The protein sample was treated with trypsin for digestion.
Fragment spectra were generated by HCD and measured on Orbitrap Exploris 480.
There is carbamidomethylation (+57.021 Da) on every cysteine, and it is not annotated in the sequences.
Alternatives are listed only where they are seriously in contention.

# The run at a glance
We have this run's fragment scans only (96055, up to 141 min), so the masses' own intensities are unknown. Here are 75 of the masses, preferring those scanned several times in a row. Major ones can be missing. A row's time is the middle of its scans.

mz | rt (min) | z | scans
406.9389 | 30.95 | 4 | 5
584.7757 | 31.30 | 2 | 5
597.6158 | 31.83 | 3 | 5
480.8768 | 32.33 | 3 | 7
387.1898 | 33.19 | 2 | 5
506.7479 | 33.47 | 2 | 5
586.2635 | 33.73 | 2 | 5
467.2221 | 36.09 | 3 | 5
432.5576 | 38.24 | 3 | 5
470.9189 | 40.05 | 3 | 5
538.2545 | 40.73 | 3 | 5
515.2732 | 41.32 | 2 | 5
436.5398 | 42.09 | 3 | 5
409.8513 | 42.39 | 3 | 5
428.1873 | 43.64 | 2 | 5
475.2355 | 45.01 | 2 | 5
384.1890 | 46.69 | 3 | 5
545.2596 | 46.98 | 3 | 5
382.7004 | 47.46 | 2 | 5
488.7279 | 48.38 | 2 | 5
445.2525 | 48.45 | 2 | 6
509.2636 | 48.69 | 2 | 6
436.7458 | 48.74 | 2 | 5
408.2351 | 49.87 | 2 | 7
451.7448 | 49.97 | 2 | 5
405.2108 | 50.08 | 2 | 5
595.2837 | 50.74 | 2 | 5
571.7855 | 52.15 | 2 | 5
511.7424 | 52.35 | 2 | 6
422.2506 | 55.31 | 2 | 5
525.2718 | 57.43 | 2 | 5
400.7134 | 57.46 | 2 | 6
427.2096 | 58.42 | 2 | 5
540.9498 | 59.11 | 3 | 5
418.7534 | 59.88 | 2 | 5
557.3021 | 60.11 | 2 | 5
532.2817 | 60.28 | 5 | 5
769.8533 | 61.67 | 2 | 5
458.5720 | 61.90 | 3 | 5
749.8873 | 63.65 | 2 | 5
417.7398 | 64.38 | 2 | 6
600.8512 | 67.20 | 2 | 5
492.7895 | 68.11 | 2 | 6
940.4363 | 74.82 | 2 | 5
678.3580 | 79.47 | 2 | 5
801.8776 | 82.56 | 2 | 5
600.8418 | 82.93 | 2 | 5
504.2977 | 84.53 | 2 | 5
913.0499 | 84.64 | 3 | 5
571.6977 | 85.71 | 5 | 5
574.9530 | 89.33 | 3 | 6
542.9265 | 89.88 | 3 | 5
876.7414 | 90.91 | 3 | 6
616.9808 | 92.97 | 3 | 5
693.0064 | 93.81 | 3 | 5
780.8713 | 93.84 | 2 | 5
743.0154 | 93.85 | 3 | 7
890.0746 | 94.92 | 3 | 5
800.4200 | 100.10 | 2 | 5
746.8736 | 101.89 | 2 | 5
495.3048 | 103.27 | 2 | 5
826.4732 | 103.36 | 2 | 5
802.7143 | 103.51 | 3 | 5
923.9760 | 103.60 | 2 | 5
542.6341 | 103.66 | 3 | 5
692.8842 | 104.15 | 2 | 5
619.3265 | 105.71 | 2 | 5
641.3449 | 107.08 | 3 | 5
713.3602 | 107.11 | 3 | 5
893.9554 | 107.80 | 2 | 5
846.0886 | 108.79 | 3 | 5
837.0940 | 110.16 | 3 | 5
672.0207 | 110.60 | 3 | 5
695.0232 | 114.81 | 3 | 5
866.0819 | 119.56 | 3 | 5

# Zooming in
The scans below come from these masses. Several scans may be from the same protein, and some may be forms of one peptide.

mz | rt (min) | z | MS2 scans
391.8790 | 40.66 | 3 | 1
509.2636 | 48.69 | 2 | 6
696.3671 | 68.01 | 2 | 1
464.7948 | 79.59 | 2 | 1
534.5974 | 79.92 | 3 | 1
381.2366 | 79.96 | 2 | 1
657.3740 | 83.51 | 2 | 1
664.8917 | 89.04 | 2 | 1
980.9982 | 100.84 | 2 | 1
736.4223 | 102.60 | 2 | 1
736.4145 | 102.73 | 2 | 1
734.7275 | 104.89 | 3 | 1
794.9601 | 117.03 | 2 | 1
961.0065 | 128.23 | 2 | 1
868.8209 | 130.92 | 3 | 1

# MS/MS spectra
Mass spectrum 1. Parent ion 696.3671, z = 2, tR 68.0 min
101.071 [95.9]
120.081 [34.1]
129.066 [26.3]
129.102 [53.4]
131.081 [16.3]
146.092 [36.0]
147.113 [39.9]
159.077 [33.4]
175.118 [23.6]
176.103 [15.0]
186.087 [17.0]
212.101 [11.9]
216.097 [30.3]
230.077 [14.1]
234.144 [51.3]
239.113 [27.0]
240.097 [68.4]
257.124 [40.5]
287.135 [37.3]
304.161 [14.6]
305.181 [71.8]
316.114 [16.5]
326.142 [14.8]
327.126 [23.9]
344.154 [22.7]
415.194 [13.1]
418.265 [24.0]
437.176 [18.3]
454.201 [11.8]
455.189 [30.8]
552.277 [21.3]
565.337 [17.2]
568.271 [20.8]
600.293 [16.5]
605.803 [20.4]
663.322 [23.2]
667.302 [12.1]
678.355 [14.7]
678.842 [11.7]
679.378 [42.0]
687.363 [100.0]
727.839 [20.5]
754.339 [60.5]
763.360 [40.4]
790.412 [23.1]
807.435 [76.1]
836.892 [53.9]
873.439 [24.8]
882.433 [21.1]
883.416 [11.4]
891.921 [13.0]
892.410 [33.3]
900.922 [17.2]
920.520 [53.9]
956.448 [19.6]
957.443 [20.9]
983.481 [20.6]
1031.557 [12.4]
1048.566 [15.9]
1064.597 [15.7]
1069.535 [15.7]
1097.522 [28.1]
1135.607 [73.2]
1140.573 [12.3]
Shortlist:
#1 QQSQIQNFIASK | firm
Source protein: Solute binding protein of inositol ABC transporter (intA, Q1MAA1, Rhizobium johnstonii)
Annotation:
101.071 [95.9] a1
120.081 [34.1] imm(F)
129.066 [26.3] ?
129.102 [53.4] y1-H2O
131.081 [16.3] ?
146.092 [36.0] ?
147.113 [39.9] y1
159.077 [33.4] ?
175.118 [23.6] ?
176.103 [15.0] ?
186.087 [17.0] ?
212.101 [11.9] ?
216.097 [30.3] int. QS
230.077 [14.1] ?
234.144 [51.3] y2
239.113 [27.0] b2-H2O
240.097 [68.4] b2-NH3
257.124 [40.5] b2
287.135 [37.3] ?
304.161 [14.6] ?
305.181 [71.8] y3
316.114 [16.5] ?
326.142 [14.8] b3-H2O
327.126 [23.9] b3-NH3
344.154 [22.7] b3
415.194 [13.1] ?
418.265 [24.0] y4
437.176 [18.3] ?
454.201 [11.8] b4-H2O
455.189 [30.8] b4-NH3
552.277 [21.3] ?
565.337 [17.2] y5
568.271 [20.8] b5-NH3
600.293 [16.5] ?
605.803 [20.4] ?
663.322 [23.2] ?
667.302 [12.1] ?
678.355 [14.7] ?
678.842 [11.7] ?
679.378 [42.0] y6
687.363 [100.0] precursor-H2O++
727.839 [20.5] ?
754.339 [60.5] ?
763.360 [40.4] ?
790.412 [23.1] y7-NH3
807.435 [76.1] y7
836.892 [53.9] ?
873.439 [24.8] ?
882.433 [21.1] ?
883.416 [11.4] ?
891.921 [13.0] ?
892.410 [33.3] ?
900.922 [17.2] ?
920.520 [53.9] y8
956.448 [19.6] b8-H2O
957.443 [20.9] b8-NH3
983.481 [20.6] ?
1031.557 [12.4] y9-NH3
1048.566 [15.9] ?
1064.597 [15.7] ?
1069.535 [15.7] b9-H2O
1097.522 [28.1] ?
1135.607 [73.2] y10
1140.573 [12.3] b10-H2O
Looks chimeric with: TGQQFAEDLNTKSDEFTR, 3+, precursor 696.33. Ions: 159.077: b2; 175.118: y1; 287.135: b3; 415.194: b4; 552.277: y4; 667.302: y5; 754.339: y6; 882.433: y7; 983.481: y8; 1097.522: y9

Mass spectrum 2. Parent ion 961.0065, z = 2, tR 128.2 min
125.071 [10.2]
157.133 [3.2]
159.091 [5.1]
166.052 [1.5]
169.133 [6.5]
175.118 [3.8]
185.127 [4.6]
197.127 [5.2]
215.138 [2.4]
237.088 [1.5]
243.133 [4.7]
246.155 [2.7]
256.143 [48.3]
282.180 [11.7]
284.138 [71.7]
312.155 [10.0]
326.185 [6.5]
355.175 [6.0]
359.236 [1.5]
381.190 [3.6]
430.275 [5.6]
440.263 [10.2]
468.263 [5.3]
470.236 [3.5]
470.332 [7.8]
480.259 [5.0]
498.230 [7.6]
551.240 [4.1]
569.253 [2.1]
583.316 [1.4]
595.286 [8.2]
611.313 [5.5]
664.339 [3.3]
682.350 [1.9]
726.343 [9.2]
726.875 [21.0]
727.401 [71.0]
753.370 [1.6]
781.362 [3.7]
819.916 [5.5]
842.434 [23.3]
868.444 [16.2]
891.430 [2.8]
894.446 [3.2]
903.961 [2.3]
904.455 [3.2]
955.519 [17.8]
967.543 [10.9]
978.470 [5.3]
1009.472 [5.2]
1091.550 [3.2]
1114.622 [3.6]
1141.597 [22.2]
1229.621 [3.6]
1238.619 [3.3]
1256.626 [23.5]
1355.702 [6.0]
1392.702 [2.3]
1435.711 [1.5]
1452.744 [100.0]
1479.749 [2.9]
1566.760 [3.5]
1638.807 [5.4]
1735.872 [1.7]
Shortlist:
#1 LAPWPVDWLDPAEAIAR selected as M+1 | firm
Source protein: Glutamate racemase (murI, Q1MG08, Rhizobium johnstonii)
Annotation:
125.071 [10.2] ?
157.133 [3.2] a2
159.091 [5.1] imm(W)
166.052 [1.5] ?
169.133 [6.5] int. PV-CO
175.118 [3.8] y1
185.127 [4.6] b2
197.127 [5.2] int. PV
215.138 [2.4] ?
237.088 [1.5] ?
243.133 [4.7] ?
246.155 [2.7] y2
256.143 [48.3] int. PW-CO
282.180 [11.7] b3
284.138 [71.7] int. PW
312.155 [10.0] int. PVD
326.185 [6.5] ?
355.175 [6.0] int. APW
359.236 [1.5] y3
381.190 [3.6] int. PWP
430.275 [5.6] y4
440.263 [10.2] a4
468.263 [5.3] b4
470.236 [3.5] ?
470.332 [7.8] ?
480.259 [5.0] int. PWPV
498.230 [7.6] int. WPVD
551.240 [4.1] ?
569.253 [2.1] ?
583.316 [1.4] ?
595.286 [8.2] int. PWPVD
611.313 [5.5] int. PVDWL
664.339 [3.3] ?
682.350 [1.9] ?
726.343 [9.2] int. PVDWLD
726.875 [21.0] y13++
727.401 [71.0] y7
753.370 [1.6] ?
781.362 [3.7] int. PWPVDW
819.916 [5.5] y14++
842.434 [23.3] y8
868.444 [16.2] y15++
891.430 [2.8] ?
894.446 [3.2] ?
903.961 [2.3] y16++
904.455 [3.2] y16++ isotope
955.519 [17.8] y9
967.543 [10.9] ?
978.470 [5.3] ?
1009.472 [5.2] ?
1091.550 [3.2] ?
1114.622 [3.6] ?
1141.597 [22.2] y10
1229.621 [3.6] ?
1238.619 [3.3] y11-H2O
1256.626 [23.5] y11
1355.702 [6.0] y12
1392.702 [2.3] ?
1435.711 [1.5] y13-NH3
1452.744 [100.0] y13
1479.749 [2.9] ?
1566.760 [3.5] ?
1638.807 [5.4] y14
1735.872 [1.7] y15

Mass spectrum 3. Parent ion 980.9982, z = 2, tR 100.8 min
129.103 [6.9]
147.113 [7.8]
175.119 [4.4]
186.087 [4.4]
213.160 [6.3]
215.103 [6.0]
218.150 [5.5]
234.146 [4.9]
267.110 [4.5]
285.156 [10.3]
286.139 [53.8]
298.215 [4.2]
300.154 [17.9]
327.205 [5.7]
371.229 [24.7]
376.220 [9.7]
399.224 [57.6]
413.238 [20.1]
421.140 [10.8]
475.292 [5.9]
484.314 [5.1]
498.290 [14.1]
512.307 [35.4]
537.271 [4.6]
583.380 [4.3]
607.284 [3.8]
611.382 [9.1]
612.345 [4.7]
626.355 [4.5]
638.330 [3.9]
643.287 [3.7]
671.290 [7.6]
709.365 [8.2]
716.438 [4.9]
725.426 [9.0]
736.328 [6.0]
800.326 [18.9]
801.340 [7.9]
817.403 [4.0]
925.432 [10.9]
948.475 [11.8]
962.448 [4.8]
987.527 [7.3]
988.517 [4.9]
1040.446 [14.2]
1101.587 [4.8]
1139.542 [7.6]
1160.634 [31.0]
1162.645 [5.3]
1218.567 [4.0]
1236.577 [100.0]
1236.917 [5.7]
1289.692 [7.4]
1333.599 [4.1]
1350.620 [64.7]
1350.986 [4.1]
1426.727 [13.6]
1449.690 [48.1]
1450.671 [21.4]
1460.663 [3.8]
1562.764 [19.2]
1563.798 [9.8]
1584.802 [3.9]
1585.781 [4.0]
Shortlist:
#1 VDAIIVNPVDTDATTAMSK | firm
Source protein: Solute binding protein of inositol ABC transporter (intA, Q1MAA1, Rhizobium johnstonii)
Annotation:
129.103 [6.9] y1-H2O
147.113 [7.8] y1
175.119 [4.4] ?
186.087 [4.4] ?
213.160 [6.3] int. IV
215.103 [6.0] b2
218.150 [5.5] ?
234.146 [4.9] y2
267.110 [4.5] ?
285.156 [10.3] ?
286.139 [53.8] b3
298.215 [4.2] int. AII
300.154 [17.9] int. DAI
327.205 [5.7] int. IVN
371.229 [24.7] a4
376.220 [9.7] ?
399.224 [57.6] b4
413.238 [20.1] int. DAII
421.140 [10.8] ?
475.292 [5.9] ?
484.314 [5.1] a5
498.290 [14.1] ?
512.307 [35.4] b5
537.271 [4.6] y5
583.380 [4.3] a6
607.284 [3.8] ?
611.382 [9.1] b6
612.345 [4.7] ?
626.355 [4.5] ?
638.330 [3.9] ?
643.287 [3.7] ?
671.290 [7.6] ?
709.365 [8.2] y7
716.438 [4.9] ?
725.426 [9.0] b7
736.328 [6.0] ?
800.326 [18.9] ?
801.340 [7.9] ?
817.403 [4.0] ?
925.432 [10.9] y9
948.475 [11.8] ?
962.448 [4.8] ?
987.527 [7.3] ?
988.517 [4.9] ?
1040.446 [14.2] y10
1101.587 [4.8] ?
1139.542 [7.6] y11
1160.634 [31.0] ?
1162.645 [5.3] ?
1218.567 [4.0] y12-H2O
1236.577 [100.0] y12
1236.917 [5.7] ?
1289.692 [7.4] ?
1333.599 [4.1] y13-NH3
1350.620 [64.7] y13
1350.986 [4.1] ?
1426.727 [13.6] ?
1449.690 [48.1] y14
1450.671 [21.4] ?
1460.663 [3.8] ?
1562.764 [19.2] y15
1563.798 [9.8] ?
1584.802 [3.9] ?
1585.781 [4.0] ?

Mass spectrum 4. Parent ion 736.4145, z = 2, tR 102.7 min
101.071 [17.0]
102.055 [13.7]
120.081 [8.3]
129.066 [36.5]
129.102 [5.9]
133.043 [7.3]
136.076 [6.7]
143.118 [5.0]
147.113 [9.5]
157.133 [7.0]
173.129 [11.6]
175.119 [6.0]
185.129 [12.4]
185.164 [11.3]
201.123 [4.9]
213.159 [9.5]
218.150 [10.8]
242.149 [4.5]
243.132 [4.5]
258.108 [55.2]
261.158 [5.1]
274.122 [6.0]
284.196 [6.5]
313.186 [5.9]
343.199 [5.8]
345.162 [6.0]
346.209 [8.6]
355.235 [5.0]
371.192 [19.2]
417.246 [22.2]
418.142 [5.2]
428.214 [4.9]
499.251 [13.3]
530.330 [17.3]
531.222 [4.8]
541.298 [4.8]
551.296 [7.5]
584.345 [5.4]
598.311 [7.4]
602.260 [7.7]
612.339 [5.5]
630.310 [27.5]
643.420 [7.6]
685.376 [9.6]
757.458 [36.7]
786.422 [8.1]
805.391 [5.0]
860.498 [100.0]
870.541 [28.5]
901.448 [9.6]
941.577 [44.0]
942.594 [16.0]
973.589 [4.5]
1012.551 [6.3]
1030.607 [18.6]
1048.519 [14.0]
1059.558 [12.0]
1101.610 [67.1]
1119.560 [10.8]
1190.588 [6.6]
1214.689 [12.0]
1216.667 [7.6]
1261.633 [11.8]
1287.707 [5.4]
Shortlist:
#1 LAADAGIPLVYVNR | firm
Source protein: Solute binding protein of inositol ABC transporter (intA, Q1MAA1, Rhizobium johnstonii)
Annotation:
101.071 [17.0] ?
102.055 [13.7] ?
120.081 [8.3] ?
129.066 [36.5] ?
129.102 [5.9] ?
133.043 [7.3] ?
136.076 [6.7] imm(Y)
143.118 [5.0] ?
147.113 [9.5] ?
157.133 [7.0] a2
173.129 [11.6] ?
175.119 [6.0] y1
185.129 [12.4] b2
185.164 [11.3] ?
201.123 [4.9] ?
213.159 [9.5] ?
218.150 [10.8] ?
242.149 [4.5] int. AGI
243.132 [4.5] ?
258.108 [55.2] ?
261.158 [5.1] ?
274.122 [6.0] ?
284.196 [6.5] ?
313.186 [5.9] ?
343.199 [5.8] a4
345.162 [6.0] ?
346.209 [8.6] ?
355.235 [5.0] ?
371.192 [19.2] b4
417.246 [22.2] ?
418.142 [5.2] ?
428.214 [4.9] ?
499.251 [13.3] b6
530.330 [17.3] ?
531.222 [4.8] ?
541.298 [4.8] ?
551.296 [7.5] y4
584.345 [5.4] a7
598.311 [7.4] ?
602.260 [7.7] ?
612.339 [5.5] b7
630.310 [27.5] ?
643.420 [7.6] ?
685.376 [9.6] ?
757.458 [36.7] ?
786.422 [8.1] ?
805.391 [5.0] ?
860.498 [100.0] y7
870.541 [28.5] ?
901.448 [9.6] ?
941.577 [44.0] ?
942.594 [16.0] ?
973.589 [4.5] y8
1012.551 [6.3] ?
1030.607 [18.6] y9
1048.519 [14.0] ?
1059.558 [12.0] ?
1101.610 [67.1] ?
1119.560 [10.8] ?
1190.588 [6.6] ?
1214.689 [12.0] ?
1216.667 [7.6] y11
1261.633 [11.8] ?
1287.707 [5.4] y12
Looks chimeric with: GAELCAINILAQAK, 2+, precursor 736.40. Ions: 129.066: b2; 147.113: y1; 218.150: y2; 258.108: b3; 346.209: y3; 417.246: y4; 530.330: y5; 531.222: b5; 602.260: b6; 757.458: y7; 870.541: y8; 941.577: y9; 1101.610: y10; 1214.689: y11

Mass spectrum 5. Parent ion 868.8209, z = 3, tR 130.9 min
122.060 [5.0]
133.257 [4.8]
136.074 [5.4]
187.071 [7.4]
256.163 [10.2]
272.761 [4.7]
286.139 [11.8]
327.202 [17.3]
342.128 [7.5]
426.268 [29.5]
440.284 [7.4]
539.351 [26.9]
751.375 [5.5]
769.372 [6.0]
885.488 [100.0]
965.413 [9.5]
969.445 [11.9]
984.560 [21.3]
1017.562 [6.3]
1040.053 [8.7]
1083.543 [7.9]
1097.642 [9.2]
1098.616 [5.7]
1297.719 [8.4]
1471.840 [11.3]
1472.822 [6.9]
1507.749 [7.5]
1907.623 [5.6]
Shortlist:
#1 AALAVLPEDAGVTVAELVPSVVAWAR | good
Source protein: Spermidine synthase (pRL110433, Q1M5V3, Rhizobium johnstonii)
Annotation:
122.060 [5.0] ?
133.257 [4.8] ?
136.074 [5.4] ?
187.071 [7.4] int. DA
256.163 [10.2] b3
272.761 [4.7] ?
286.139 [11.8] ?
327.202 [17.3] b4
342.128 [7.5] int. PED
426.268 [29.5] b5
440.284 [7.4] ?
539.351 [26.9] b6
751.375 [5.5] ?
769.372 [6.0] ?
885.488 [100.0] y8
965.413 [9.5] ?
969.445 [11.9] ?
984.560 [21.3] y9
1017.562 [6.3] ?
1040.053 [8.7] ?
1083.543 [7.9] ?
1097.642 [9.2] y10
1098.616 [5.7] ?
1297.719 [8.4] y12
1471.840 [11.3] ?
1472.822 [6.9] ?
1507.749 [7.5] ?
1907.623 [5.6] ?

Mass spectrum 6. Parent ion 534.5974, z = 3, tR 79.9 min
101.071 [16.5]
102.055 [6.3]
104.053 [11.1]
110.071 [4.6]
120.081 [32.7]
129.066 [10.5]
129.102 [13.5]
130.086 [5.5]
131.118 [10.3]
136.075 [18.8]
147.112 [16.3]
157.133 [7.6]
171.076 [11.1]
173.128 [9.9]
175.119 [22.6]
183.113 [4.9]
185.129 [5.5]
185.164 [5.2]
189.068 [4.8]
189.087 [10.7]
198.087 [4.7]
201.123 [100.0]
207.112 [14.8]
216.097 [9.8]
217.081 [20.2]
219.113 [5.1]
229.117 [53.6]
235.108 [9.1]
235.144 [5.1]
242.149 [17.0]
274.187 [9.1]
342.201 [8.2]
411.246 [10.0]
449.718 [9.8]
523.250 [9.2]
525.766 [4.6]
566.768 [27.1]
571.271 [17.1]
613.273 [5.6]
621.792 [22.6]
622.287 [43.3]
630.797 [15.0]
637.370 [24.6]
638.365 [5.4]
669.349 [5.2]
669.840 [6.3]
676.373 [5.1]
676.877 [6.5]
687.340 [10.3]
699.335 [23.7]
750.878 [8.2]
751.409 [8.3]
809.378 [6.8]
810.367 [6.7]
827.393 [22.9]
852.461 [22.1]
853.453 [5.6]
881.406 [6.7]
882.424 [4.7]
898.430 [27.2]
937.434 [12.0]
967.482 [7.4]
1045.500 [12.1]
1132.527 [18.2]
Shortlist:
#1 DLIQSFAQQCHVR | firm
Source protein: Glutamate racemase (murI, Q1MG08, Rhizobium johnstonii)
Annotation:
101.071 [16.5] imm(Q)
102.055 [6.3] ?
104.053 [11.1] ?
110.071 [4.6] imm(H)
120.081 [32.7] imm(F)
129.066 [10.5] ?
129.102 [13.5] ?
130.086 [5.5] ?
131.118 [10.3] ?
136.075 [18.8] ?
147.112 [16.3] ?
157.133 [7.6] ?
171.076 [11.1] ?
173.128 [9.9] ?
175.119 [22.6] y1
183.113 [4.9] ?
185.129 [5.5] ?
185.164 [5.2] ?
189.068 [4.8] ?
189.087 [10.7] ?
198.087 [4.7] int. QS-H2O
201.123 [100.0] a2
207.112 [14.8] int. SF-CO
216.097 [9.8] int. QS
217.081 [20.2] ?
219.113 [5.1] int. FA
229.117 [53.6] b2
235.108 [9.1] int. SF
235.144 [5.1] ?
242.149 [17.0] int. IQ
274.187 [9.1] y2
342.201 [8.2] b3
411.246 [10.0] y3
449.718 [9.8] y7++
523.250 [9.2] y8++
525.766 [4.6] ?
566.768 [27.1] y9++
571.271 [17.1] y4
613.273 [5.6] ?
621.792 [22.6] y10-H2O++
622.287 [43.3] y10-NH3++
630.797 [15.0] y10++
637.370 [24.6] ?
638.365 [5.4] ?
669.349 [5.2] ?
669.840 [6.3] ?
676.373 [5.1] ?
676.877 [6.5] ?
687.340 [10.3] y11++
699.335 [23.7] y5
750.878 [8.2] ?
751.409 [8.3] ?
809.378 [6.8] ?
810.367 [6.7] y6-NH3
827.393 [22.9] y6
852.461 [22.1] ?
853.453 [5.6] ?
881.406 [6.7] y7-NH3
882.424 [4.7] ?
898.430 [27.2] y7
937.434 [12.0] ?
967.482 [7.4] ?
1045.500 [12.1] y8
1132.527 [18.2] y9

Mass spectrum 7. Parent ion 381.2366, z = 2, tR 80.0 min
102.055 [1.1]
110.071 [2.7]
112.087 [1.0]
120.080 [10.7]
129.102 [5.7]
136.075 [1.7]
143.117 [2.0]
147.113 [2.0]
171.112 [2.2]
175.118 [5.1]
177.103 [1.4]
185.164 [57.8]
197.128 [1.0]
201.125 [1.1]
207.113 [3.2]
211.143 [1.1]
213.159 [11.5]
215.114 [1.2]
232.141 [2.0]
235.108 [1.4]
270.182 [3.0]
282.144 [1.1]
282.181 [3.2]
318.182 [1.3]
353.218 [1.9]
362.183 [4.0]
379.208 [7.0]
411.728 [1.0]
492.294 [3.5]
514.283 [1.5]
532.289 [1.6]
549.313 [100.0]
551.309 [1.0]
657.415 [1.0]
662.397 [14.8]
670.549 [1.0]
Shortlist:
#1 VIGLFGR | firm
Source protein: Glutamate racemase (murI, Q1MG08, Rhizobium johnstonii)
Annotation:
102.055 [1.1] ?
110.071 [2.7] ?
112.087 [1.0] imm(R-NH3)
120.080 [10.7] imm(F)
129.102 [5.7] ?
136.075 [1.7] ?
143.117 [2.0] int. IG-CO
147.113 [2.0] ?
171.112 [2.2] int. IG
175.118 [5.1] y1
177.103 [1.4] ?
185.164 [57.8] a2
197.128 [1.0] ?
201.125 [1.1] ?
207.113 [3.2] ?
211.143 [1.1] ?
213.159 [11.5] b2
215.114 [1.2] y2-NH3
232.141 [2.0] y2
235.108 [1.4] ?
270.182 [3.0] b3
282.144 [1.1] ?
282.181 [3.2] ?
318.182 [1.3] int. GLF
353.218 [1.9] ?
362.183 [4.0] y3-NH3
379.208 [7.0] y3
411.728 [1.0] ?
492.294 [3.5] y4
514.283 [1.5] ?
532.289 [1.6] y5-NH3
549.313 [100.0] y5
551.309 [1.0] ?
657.415 [1.0] ?
662.397 [14.8] y6
670.549 [1.0] ?

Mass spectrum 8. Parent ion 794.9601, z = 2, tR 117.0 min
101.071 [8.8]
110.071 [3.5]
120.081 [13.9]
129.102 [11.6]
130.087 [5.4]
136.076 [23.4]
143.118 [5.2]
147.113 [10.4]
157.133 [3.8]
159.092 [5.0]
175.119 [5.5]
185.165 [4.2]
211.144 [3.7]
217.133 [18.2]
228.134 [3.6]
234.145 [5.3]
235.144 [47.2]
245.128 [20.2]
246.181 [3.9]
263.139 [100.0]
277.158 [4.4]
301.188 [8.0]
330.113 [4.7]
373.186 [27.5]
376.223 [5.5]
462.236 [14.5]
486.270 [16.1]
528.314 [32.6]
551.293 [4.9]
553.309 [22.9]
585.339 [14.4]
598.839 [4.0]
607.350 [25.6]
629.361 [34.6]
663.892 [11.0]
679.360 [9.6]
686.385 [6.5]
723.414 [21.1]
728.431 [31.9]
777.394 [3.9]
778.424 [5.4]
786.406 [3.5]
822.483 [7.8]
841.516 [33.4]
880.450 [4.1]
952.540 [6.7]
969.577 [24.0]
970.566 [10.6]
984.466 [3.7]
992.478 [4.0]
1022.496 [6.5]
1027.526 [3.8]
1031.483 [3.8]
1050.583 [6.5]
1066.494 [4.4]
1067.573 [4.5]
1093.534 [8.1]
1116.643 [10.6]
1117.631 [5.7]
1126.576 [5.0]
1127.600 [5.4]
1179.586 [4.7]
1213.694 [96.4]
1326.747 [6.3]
Shortlist:
#1 VYIPFQLVTPANVK | firm
Source protein: Solute binding protein of inositol ABC transporter (intA, Q1MAA1, Rhizobium johnstonii)
Annotation:
101.071 [8.8] imm(Q)
110.071 [3.5] ?
120.081 [13.9] imm(F)
129.102 [11.6] y1-H2O
130.087 [5.4] y1-NH3
136.076 [23.4] imm(Y)
143.118 [5.2] ?
147.113 [10.4] y1
157.133 [3.8] ?
159.092 [5.0] ?
175.119 [5.5] ?
185.165 [4.2] ?
211.144 [3.7] int. IP
217.133 [18.2] ?
228.134 [3.6] ?
234.145 [5.3] ?
235.144 [47.2] a2
245.128 [20.2] b2-H2O
246.181 [3.9] y2
263.139 [100.0] b2
277.158 [4.4] ?
301.188 [8.0] ?
330.113 [4.7] ?
373.186 [27.5] int. PFQ
376.223 [5.5] b3
462.236 [14.5] ?
486.270 [16.1] int. IPFQ
528.314 [32.6] y5
551.293 [4.9] ?
553.309 [22.9] ?
585.339 [14.4] int. PFQLV
598.839 [4.0] y11-NH3++
607.350 [25.6] y11++
629.361 [34.6] y6
663.892 [11.0] y12++
679.360 [9.6] ?
686.385 [6.5] int. PFQLVT
723.414 [21.1] ?
728.431 [31.9] y7
777.394 [3.9] ?
778.424 [5.4] ?
786.406 [3.5] ?
822.483 [7.8] ?
841.516 [33.4] y8
880.450 [4.1] ?
952.540 [6.7] y9-NH3
969.577 [24.0] y9
970.566 [10.6] ?
984.466 [3.7] ?
992.478 [4.0] ?
1022.496 [6.5] ?
1027.526 [3.8] ?
1031.483 [3.8] ?
1050.583 [6.5] ?
1066.494 [4.4] ?
1067.573 [4.5] ?
1093.534 [8.1] ?
1116.643 [10.6] y10
1117.631 [5.7] ?
1126.576 [5.0] ?
1127.600 [5.4] ?
1179.586 [4.7] ?
1213.694 [96.4] y11
1326.747 [6.3] ?
Looks chimeric with: ELCDQHGILLIADEVQTGFAR, 3+, precursor 795.73. Ions: 175.119: y1; 551.293: y5; 778.424: y7; 1022.496: y9; 1066.494: b9; 1093.534: y10; 1179.586: b10

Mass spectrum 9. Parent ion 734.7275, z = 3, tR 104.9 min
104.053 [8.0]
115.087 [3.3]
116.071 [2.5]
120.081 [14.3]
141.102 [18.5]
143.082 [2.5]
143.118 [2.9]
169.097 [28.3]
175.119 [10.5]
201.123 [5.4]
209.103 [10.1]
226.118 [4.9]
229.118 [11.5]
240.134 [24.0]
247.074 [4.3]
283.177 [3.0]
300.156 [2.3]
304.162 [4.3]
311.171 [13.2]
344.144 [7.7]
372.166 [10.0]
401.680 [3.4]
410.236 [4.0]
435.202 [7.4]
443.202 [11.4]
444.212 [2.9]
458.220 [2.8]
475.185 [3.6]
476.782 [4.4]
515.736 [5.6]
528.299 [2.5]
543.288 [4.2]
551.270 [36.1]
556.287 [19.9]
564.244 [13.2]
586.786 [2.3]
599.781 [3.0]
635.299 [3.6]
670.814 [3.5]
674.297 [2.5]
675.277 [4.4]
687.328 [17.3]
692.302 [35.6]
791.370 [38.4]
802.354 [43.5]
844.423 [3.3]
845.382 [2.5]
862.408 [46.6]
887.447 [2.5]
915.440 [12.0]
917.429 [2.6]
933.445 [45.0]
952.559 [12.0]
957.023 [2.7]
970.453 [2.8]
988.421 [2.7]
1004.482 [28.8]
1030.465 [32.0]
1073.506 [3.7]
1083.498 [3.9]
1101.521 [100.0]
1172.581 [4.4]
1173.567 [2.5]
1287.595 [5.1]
Shortlist:
#1 AAFPQMTFVGTVPAIKPAAER | good
Source protein: Glutamate racemase (murI, Q1MG08, Rhizobium johnstonii)
Annotation:
104.053 [8.0] imm(M)
115.087 [3.3] a2
116.071 [2.5] ?
120.081 [14.3] imm(F)
141.102 [18.5] ?
143.082 [2.5] b2
143.118 [2.9] ?
169.097 [28.3] ?
175.119 [10.5] y1
201.123 [5.4] ?
209.103 [10.1] ?
226.118 [4.9] ?
229.118 [11.5] ?
240.134 [24.0] ?
247.074 [4.3] ?
283.177 [3.0] ?
300.156 [2.3] ?
304.162 [4.3] y2
311.171 [13.2] ?
344.144 [7.7] ?
372.166 [10.0] ?
401.680 [3.4] ?
410.236 [4.0] ?
435.202 [7.4] ?
443.202 [11.4] ?
444.212 [2.9] ?
458.220 [2.8] ?
475.185 [3.6] ?
476.782 [4.4] y9++
515.736 [5.6] ?
528.299 [2.5] ?
543.288 [4.2] y5
551.270 [36.1] ?
556.287 [19.9] ?
564.244 [13.2] ?
586.786 [2.3] ?
599.781 [3.0] ?
635.299 [3.6] ?
670.814 [3.5] ?
674.297 [2.5] ?
675.277 [4.4] ?
687.328 [17.3] ?
692.302 [35.6] ?
791.370 [38.4] ?
802.354 [43.5] ?
844.423 [3.3] ?
845.382 [2.5] ?
862.408 [46.6] ?
887.447 [2.5] ?
915.440 [12.0] ?
917.429 [2.6] ?
933.445 [45.0] ?
952.559 [12.0] y9
957.023 [2.7] y18++
970.453 [2.8] ?
988.421 [2.7] ?
1004.482 [28.8] ?
1030.465 [32.0] ?
1073.506 [3.7] ?
1083.498 [3.9] ?
1101.521 [100.0] ?
1172.581 [4.4] ?
1173.567 [2.5] ?
1287.595 [5.1] ?
Looks chimeric with: AHYALMDIDAPAAAVQEMER, 3+, precursor 734.68. Ions: 209.103: b2; 372.166: b3; 435.202: y3; 443.202: b4; 556.287: b5; 564.244: y4; 687.328: b6; 692.302: y5; 791.370: y6; 802.354: b7; 862.408: y7; 915.440: b8; 933.445: y8; 1004.482: y9; 1030.465: b9; 1287.595: y12

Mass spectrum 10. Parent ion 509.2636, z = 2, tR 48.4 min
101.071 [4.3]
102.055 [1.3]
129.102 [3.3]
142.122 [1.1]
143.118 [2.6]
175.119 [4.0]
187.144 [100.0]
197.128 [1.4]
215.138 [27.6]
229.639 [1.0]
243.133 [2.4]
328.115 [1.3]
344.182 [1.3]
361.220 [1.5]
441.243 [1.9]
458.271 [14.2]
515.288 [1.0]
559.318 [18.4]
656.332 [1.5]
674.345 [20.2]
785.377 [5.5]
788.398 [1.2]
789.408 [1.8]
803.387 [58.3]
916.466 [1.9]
Shortlist:
#1 TLEDTPSVR | firm
Source protein: Large ribosomal subunit protein uL30 (rpmD, Q1MIC3, Rhizobium johnstonii)
Annotation:
101.071 [4.3] ?
102.055 [1.3] imm(E)
129.102 [3.3] ?
142.122 [1.1] ?
143.118 [2.6] ?
175.119 [4.0] y1
187.144 [100.0] a2
197.128 [1.4] b2-H2O
215.138 [27.6] b2
229.639 [1.0] y4++
243.133 [2.4] int. LE
328.115 [1.3] ?
344.182 [1.3] b3
361.220 [1.5] y3
441.243 [1.9] y4-NH3
458.271 [14.2] y4
515.288 [1.0] ?
559.318 [18.4] y5
656.332 [1.5] y6-H2O
674.345 [20.2] y6
785.377 [5.5] y7-H2O
788.398 [1.2] ?
789.408 [1.8] ?
803.387 [58.3] y7
916.466 [1.9] y8

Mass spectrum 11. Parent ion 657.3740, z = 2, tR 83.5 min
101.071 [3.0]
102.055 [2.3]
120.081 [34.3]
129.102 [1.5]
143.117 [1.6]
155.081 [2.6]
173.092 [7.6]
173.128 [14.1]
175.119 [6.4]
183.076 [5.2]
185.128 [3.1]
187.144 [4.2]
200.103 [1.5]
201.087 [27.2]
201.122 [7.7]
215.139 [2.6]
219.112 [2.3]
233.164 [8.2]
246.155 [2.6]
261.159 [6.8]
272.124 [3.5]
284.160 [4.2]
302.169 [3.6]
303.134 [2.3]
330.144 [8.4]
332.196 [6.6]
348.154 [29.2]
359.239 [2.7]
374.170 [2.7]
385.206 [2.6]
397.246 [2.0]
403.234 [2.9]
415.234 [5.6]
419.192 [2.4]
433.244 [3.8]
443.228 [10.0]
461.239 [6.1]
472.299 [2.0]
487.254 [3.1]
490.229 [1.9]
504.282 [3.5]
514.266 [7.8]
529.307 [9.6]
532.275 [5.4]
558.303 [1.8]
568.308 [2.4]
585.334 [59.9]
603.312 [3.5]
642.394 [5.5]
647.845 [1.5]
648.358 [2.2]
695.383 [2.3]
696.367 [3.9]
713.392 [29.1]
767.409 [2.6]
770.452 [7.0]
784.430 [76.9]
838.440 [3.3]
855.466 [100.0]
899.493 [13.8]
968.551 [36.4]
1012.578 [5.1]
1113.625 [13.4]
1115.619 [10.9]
Shortlist:
#1 TVTIEQIGSPIR | good
Source protein: Large ribosomal subunit protein uL30 (rpmD, Q1MIC3, Rhizobium johnstonii)
Annotation:
101.071 [3.0] imm(Q)
102.055 [2.3] imm(E)
120.081 [34.3] ?
129.102 [1.5] ?
143.117 [1.6] ?
155.081 [2.6] ?
173.092 [7.6] ?
173.128 [14.1] a2
175.119 [6.4] y1
183.076 [5.2] ?
185.128 [3.1] ?
187.144 [4.2] ?
200.103 [1.5] ?
201.087 [27.2] ?
201.122 [7.7] b2
215.139 [2.6] ?
219.112 [2.3] ?
233.164 [8.2] ?
246.155 [2.6] ?
261.159 [6.8] ?
272.124 [3.5] ?
284.160 [4.2] b3-H2O
302.169 [3.6] b3
303.134 [2.3] ?
330.144 [8.4] ?
332.196 [6.6] ?
348.154 [29.2] ?
359.239 [2.7] ?
374.170 [2.7] ?
385.206 [2.6] ?
397.246 [2.0] b4-H2O
403.234 [2.9] ?
415.234 [5.6] ?
419.192 [2.4] ?
433.244 [3.8] ?
443.228 [10.0] ?
461.239 [6.1] ?
472.299 [2.0] ?
487.254 [3.1] ?
490.229 [1.9] ?
504.282 [3.5] ?
514.266 [7.8] ?
529.307 [9.6] y5
532.275 [5.4] ?
558.303 [1.8] ?
568.308 [2.4] ?
585.334 [59.9] ?
603.312 [3.5] ?
642.394 [5.5] y6
647.845 [1.5] ?
648.358 [2.2] ?
695.383 [2.3] ?
696.367 [3.9] ?
713.392 [29.1] ?
767.409 [2.6] ?
770.452 [7.0] y7
784.430 [76.9] ?
838.440 [3.3] ?
855.466 [100.0] ?
899.493 [13.8] y8
968.551 [36.4] ?
1012.578 [5.1] y9
1113.625 [13.4] y10
1115.619 [10.9] ?
Looks chimeric with: EAFLAAQPELAR, 2+, precursor 658.35. Ions: 201.087: b2; 246.155: y2; 348.154: b3; 359.239: y3; 461.239: b4; 532.275: b5; 585.334: y5; 603.312: b6; 713.392: y6; 784.430: y7; 855.466: y8; 968.551: y9; 1115.619: y10

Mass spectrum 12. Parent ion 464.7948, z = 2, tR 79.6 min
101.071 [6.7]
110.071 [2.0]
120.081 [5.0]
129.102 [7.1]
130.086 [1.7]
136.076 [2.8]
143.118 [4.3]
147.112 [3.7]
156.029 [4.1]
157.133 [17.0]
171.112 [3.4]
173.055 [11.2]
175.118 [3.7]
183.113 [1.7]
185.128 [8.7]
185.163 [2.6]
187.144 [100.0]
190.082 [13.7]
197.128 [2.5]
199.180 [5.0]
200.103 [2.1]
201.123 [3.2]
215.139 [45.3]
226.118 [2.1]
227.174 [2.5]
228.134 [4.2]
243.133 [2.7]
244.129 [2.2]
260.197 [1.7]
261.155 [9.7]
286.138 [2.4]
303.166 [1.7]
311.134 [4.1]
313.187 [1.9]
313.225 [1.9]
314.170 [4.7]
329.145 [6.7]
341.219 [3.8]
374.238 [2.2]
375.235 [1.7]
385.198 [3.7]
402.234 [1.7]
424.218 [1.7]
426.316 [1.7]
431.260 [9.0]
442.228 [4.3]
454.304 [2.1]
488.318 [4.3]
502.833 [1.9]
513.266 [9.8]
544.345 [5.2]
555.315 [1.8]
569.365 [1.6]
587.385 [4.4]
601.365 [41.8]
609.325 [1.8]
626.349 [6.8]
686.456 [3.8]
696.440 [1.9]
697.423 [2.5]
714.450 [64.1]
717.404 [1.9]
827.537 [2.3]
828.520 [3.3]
Shortlist:
#1 TLIGLGLNK | firm
Source protein: Large ribosomal subunit protein uL30 (rpmD, Q1MIC3, Rhizobium johnstonii)
Annotation:
101.071 [6.7] ?
110.071 [2.0] ?
120.081 [5.0] ?
129.102 [7.1] y1-H2O
130.086 [1.7] y1-NH3
136.076 [2.8] ?
143.118 [4.3] int. IG-CO
147.112 [3.7] y1
156.029 [4.1] ?
157.133 [17.0] ?
171.112 [3.4] int. IG
173.055 [11.2] ?
175.118 [3.7] ?
183.113 [1.7] ?
185.128 [8.7] ?
185.163 [2.6] ?
187.144 [100.0] a2
190.082 [13.7] ?
197.128 [2.5] b2-H2O
199.180 [5.0] int. LI-CO
200.103 [2.1] ?
201.123 [3.2] ?
215.139 [45.3] b2
226.118 [2.1] ?
227.174 [2.5] int. LI
228.134 [4.2] int. LN
243.133 [2.7] ?
244.129 [2.2] y2-NH3
260.197 [1.7] ?
261.155 [9.7] y2
286.138 [2.4] ?
303.166 [1.7] ?
311.134 [4.1] ?
313.187 [1.9] ?
313.225 [1.9] ?
314.170 [4.7] ?
329.145 [6.7] ?
341.219 [3.8] int. IGLG
374.238 [2.2] y3
375.235 [1.7] ?
385.198 [3.7] ?
402.234 [1.7] ?
424.218 [1.7] ?
426.316 [1.7] ?
431.260 [9.0] y4
442.228 [4.3] ?
454.304 [2.1] ?
488.318 [4.3] ?
502.833 [1.9] ?
513.266 [9.8] ?
544.345 [5.2] y5
555.315 [1.8] ?
569.365 [1.6] ?
587.385 [4.4] ?
601.365 [41.8] y6
609.325 [1.8] ?
626.349 [6.8] ?
686.456 [3.8] ?
696.440 [1.9] ?
697.423 [2.5] y7-NH3
714.450 [64.1] y7
717.404 [1.9] ?
827.537 [2.3] y8
828.520 [3.3] ?

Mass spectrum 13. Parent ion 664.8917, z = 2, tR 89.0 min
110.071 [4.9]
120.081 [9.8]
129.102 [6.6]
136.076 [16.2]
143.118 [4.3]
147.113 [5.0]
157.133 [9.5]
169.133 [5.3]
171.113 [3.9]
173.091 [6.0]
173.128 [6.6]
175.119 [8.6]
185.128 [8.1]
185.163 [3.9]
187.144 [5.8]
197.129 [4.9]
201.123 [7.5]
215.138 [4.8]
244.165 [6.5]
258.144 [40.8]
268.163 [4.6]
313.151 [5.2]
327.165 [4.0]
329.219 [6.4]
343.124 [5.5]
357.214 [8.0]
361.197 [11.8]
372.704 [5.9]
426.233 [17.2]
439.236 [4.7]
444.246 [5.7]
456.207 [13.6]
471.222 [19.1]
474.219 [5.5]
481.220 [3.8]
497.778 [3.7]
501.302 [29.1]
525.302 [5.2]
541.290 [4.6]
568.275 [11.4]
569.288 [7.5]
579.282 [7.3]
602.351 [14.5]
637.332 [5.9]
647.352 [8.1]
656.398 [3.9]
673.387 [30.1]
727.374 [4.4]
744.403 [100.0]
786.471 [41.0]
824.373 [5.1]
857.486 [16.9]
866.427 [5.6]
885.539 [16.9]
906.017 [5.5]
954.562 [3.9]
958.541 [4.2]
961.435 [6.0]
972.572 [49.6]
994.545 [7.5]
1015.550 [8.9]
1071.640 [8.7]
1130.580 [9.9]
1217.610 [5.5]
Shortlist:
#1 SGLVSVLATPGTVK | firm
Source protein: Glutamate racemase (murI, Q1MG08, Rhizobium johnstonii)
Annotation:
110.071 [4.9] ?
120.081 [9.8] ?
129.102 [6.6] y1-H2O
136.076 [16.2] ?
143.118 [4.3] ?
147.113 [5.0] y1
157.133 [9.5] ?
169.133 [5.3] ?
171.113 [3.9] ?
173.091 [6.0] ?
173.128 [6.6] ?
175.119 [8.6] ?
185.128 [8.1] ?
185.163 [3.9] ?
187.144 [5.8] ?
197.129 [4.9] ?
201.123 [7.5] ?
215.138 [4.8] ?
244.165 [6.5] ?
258.144 [40.8] b3
268.163 [4.6] ?
313.151 [5.2] ?
327.165 [4.0] int. ATPG
329.219 [6.4] y3-H2O
343.124 [5.5] ?
357.214 [8.0] b4
361.197 [11.8] ?
372.704 [5.9] ?
426.233 [17.2] b5-H2O
439.236 [4.7] ?
444.246 [5.7] b5
456.207 [13.6] ?
471.222 [19.1] ?
474.219 [5.5] ?
481.220 [3.8] ?
497.778 [3.7] ?
501.302 [29.1] y5
525.302 [5.2] b6-H2O
541.290 [4.6] ?
568.275 [11.4] ?
569.288 [7.5] ?
579.282 [7.3] ?
602.351 [14.5] y6
637.332 [5.9] ?
647.352 [8.1] ?
656.398 [3.9] b7
673.387 [30.1] y7
727.374 [4.4] ?
744.403 [100.0] ?
786.471 [41.0] y8
824.373 [5.1] ?
857.486 [16.9] ?
866.427 [5.6] ?
885.539 [16.9] y9
906.017 [5.5] ?
954.562 [3.9] y10-H2O
958.541 [4.2] ?
961.435 [6.0] ?
972.572 [49.6] y10
994.545 [7.5] ?
1015.550 [8.9] ?
1071.640 [8.7] y11
1130.580 [9.9] ?
1217.610 [5.5] ?
Looks chimeric with: LSDGTLPPEVFR, 2+, precursor 665.85. Ions: 175.119: y1; 201.123: b2; 474.219: b5; 647.352: y5; 744.403: y6; 857.486: y7; 958.541: y8; 1015.550: y9; 1130.580: y10; 1217.610: y11

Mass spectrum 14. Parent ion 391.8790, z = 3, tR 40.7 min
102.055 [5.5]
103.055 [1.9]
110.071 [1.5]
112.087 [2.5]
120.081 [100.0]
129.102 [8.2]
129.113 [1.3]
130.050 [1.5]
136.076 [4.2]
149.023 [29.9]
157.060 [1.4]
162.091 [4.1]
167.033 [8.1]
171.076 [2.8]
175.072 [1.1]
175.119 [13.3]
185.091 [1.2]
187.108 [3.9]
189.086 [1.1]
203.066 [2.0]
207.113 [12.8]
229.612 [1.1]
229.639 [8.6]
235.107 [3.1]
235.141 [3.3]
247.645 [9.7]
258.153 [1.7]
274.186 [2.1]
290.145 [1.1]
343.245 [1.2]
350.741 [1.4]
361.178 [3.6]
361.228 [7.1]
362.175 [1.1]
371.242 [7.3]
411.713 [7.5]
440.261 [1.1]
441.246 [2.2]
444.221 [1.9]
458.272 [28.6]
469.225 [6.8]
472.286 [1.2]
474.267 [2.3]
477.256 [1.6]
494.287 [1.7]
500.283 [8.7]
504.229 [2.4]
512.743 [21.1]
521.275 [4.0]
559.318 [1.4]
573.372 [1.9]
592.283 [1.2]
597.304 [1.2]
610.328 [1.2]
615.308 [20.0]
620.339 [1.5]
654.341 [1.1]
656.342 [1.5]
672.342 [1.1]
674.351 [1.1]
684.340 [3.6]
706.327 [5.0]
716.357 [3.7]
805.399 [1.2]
Compared with scan 10, the neutral mass is about 156.10 Da heavier. Recurring here: scan 10's y1, y4, y4++, y5 and y6. Moved by the same mass: that scan's b2 to 371.242 (b3 here), b3 to 500.283 (b4 here).
Shortlist:
#1 RTLEDTPSVR | firm
Source protein: Large ribosomal subunit protein uL30 (rpmD, Q1MIC3, Rhizobium johnstonii)
Annotation:
102.055 [5.5] imm(E)
103.055 [1.9] ?
110.071 [1.5] ?
112.087 [2.5] imm(R-NH3)
120.081 [100.0] ?
129.102 [8.2] ?
129.113 [1.3] a1
130.050 [1.5] ?
136.076 [4.2] ?
149.023 [29.9] ?
157.060 [1.4] ?
162.091 [4.1] ?
167.033 [8.1] ?
171.076 [2.8] ?
175.072 [1.1] ?
175.119 [13.3] y1
185.091 [1.2] ?
187.108 [3.9] ?
189.086 [1.1] ?
203.066 [2.0] ?
207.113 [12.8] ?
229.612 [1.1] ?
229.639 [8.6] y4++
235.107 [3.1] ?
235.141 [3.3] ?
247.645 [9.7] ?
258.153 [1.7] b2
274.186 [2.1] y2
290.145 [1.1] ?
343.245 [1.2] a3
350.741 [1.4] ?
361.178 [3.6] ?
361.228 [7.1] ?
362.175 [1.1] ?
371.242 [7.3] b3
411.713 [7.5] ?
440.261 [1.1] y4-H2O
441.246 [2.2] y4-NH3
444.221 [1.9] ?
458.272 [28.6] y4
469.225 [6.8] ?
472.286 [1.2] a4
474.267 [2.3] ?
477.256 [1.6] ?
494.287 [1.7] ?
500.283 [8.7] b4
504.229 [2.4] ?
512.743 [21.1] ?
521.275 [4.0] ?
559.318 [1.4] y5
573.372 [1.9] ?
592.283 [1.2] ?
597.304 [1.2] b5-H2O
610.328 [1.2] ?
615.308 [20.0] b5
620.339 [1.5] ?
654.341 [1.1] ?
656.342 [1.5] y6-H2O
672.342 [1.1] ?
674.351 [1.1] y6
684.340 [3.6] ?
706.327 [5.0] ?
716.357 [3.7] b6
805.399 [1.2] ?

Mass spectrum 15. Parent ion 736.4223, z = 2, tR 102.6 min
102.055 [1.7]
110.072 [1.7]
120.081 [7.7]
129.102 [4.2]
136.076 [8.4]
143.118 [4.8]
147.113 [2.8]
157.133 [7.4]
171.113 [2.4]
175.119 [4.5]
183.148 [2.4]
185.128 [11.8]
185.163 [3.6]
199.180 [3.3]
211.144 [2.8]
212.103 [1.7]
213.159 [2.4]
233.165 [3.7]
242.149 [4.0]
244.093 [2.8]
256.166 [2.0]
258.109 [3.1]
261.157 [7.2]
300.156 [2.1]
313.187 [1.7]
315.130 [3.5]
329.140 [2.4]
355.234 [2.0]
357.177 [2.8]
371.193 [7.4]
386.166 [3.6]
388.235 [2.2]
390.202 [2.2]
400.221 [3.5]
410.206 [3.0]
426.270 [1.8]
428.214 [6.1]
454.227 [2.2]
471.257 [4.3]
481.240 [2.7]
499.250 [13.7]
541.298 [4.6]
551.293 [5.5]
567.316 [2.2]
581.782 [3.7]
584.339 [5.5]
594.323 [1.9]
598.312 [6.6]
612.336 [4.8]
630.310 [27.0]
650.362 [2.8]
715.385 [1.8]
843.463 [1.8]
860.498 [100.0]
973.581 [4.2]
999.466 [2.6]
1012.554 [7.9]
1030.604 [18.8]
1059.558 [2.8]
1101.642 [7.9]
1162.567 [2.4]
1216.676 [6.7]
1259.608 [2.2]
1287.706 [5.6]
Same precursor as scan 4 and at about the same time. The peaks in common include scan 4's b7, y1, y4, y7, y8, y9, y11 and y12.
Shortlist:
#1 LAADAGIPLVYVNR | good
Source protein: Solute binding protein of inositol ABC transporter (intA, Q1MAA1, Rhizobium johnstonii)
Annotation:
102.055 [1.7] ?
110.072 [1.7] ?
120.081 [7.7] ?
129.102 [4.2] ?
136.076 [8.4] imm(Y)
143.118 [4.8] int. GI-CO
147.113 [2.8] ?
157.133 [7.4] a2
171.113 [2.4] int. GI
175.119 [4.5] y1
183.148 [2.4] int. IP-CO
185.128 [11.8] b2
185.163 [3.6] int. LV-CO
199.180 [3.3] ?
211.144 [2.8] int. IP
212.103 [1.7] ?
213.159 [2.4] int. LV
233.165 [3.7] ?
242.149 [4.0] int. AGI
244.093 [2.8] int. DAG
256.166 [2.0] b3
258.109 [3.1] int. AAD
261.157 [7.2] ?
300.156 [2.1] ?
313.187 [1.7] ?
315.130 [3.5] int. ADAG
329.140 [2.4] ?
355.234 [2.0] ?
357.177 [2.8] int. DAGI
371.193 [7.4] b4
386.166 [3.6] ?
388.235 [2.2] ?
390.202 [2.2] ?
400.221 [3.5] ?
410.206 [3.0] ?
426.270 [1.8] ?
428.214 [6.1] ?
454.227 [2.2] ?
471.257 [4.3] a6
481.240 [2.7] b6-H2O
499.250 [13.7] b6
541.298 [4.6] ?
551.293 [5.5] y4
567.316 [2.2] ?
581.782 [3.7] ?
584.339 [5.5] a7
594.323 [1.9] b7-H2O
598.312 [6.6] ?
612.336 [4.8] b7
630.310 [27.0] ?
650.362 [2.8] y5
715.385 [1.8] ?
843.463 [1.8] ?
860.498 [100.0] y7
973.581 [4.2] y8
999.466 [2.6] ?
1012.554 [7.9] ?
1030.604 [18.8] y9
1059.558 [2.8] ?
1101.642 [7.9] y10
1162.567 [2.4] ?
1216.676 [6.7] y11
1259.608 [2.2] ?
1287.706 [5.6] y12

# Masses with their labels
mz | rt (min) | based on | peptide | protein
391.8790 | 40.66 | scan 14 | RTLEDTPSVR | rpmD
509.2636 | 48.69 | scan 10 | TLEDTPSVR | rpmD
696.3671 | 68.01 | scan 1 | QQSQIQNFIASK | intA
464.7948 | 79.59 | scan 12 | TLIGLGLNK | rpmD
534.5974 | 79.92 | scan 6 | DLIQSFAQQCHVR | murI
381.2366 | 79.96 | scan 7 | VIGLFGR | murI
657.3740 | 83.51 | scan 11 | TVTIEQIGSPIR | rpmD
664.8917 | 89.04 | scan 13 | SGLVSVLATPGTVK | murI
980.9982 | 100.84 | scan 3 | VDAIIVNPVDTDATTAMSK | intA
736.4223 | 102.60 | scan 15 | LAADAGIPLVYVNR | intA
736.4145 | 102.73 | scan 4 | LAADAGIPLVYVNR | intA
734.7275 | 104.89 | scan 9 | AAFPQMTFVGTVPAIKPAAER | murI
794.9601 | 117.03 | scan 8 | VYIPFQLVTPANVK | intA
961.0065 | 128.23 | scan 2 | LAPWPVDWLDPAEAIAR selected as M+1 | murI
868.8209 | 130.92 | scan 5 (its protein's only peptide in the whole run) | AALAVLPEDAGVTVAELVPSVVAWAR | Spermidine synthase (Q1M5V3) (rests on one peptide)

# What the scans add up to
- Scans 1, 3, 4, 8 and 15: 4 peptides of Solute binding protein of inositol ABC transporter (intA, Q1MAA1, Rhizobium johnstonii). These scans cover residues 66-110 and 290-303 of its 309 residues.
- Scans 2, 6, 7, 9 and 13: 5 peptides of Glutamate racemase (murI, Q1MG08, Rhizobium johnstonii). These scans cover residues 59-65, 92-112, 115-128, 134-146 and 207-223 of its 267 residues.
- Scans 10, 11, 12 and 14: 4 peptides of Large ribosomal subunit protein uL30 (rpmD, Q1MIC3, Rhizobium johnstonii). These scans cover residues 12-23, 31-39 and 44-53 of its 69 residues.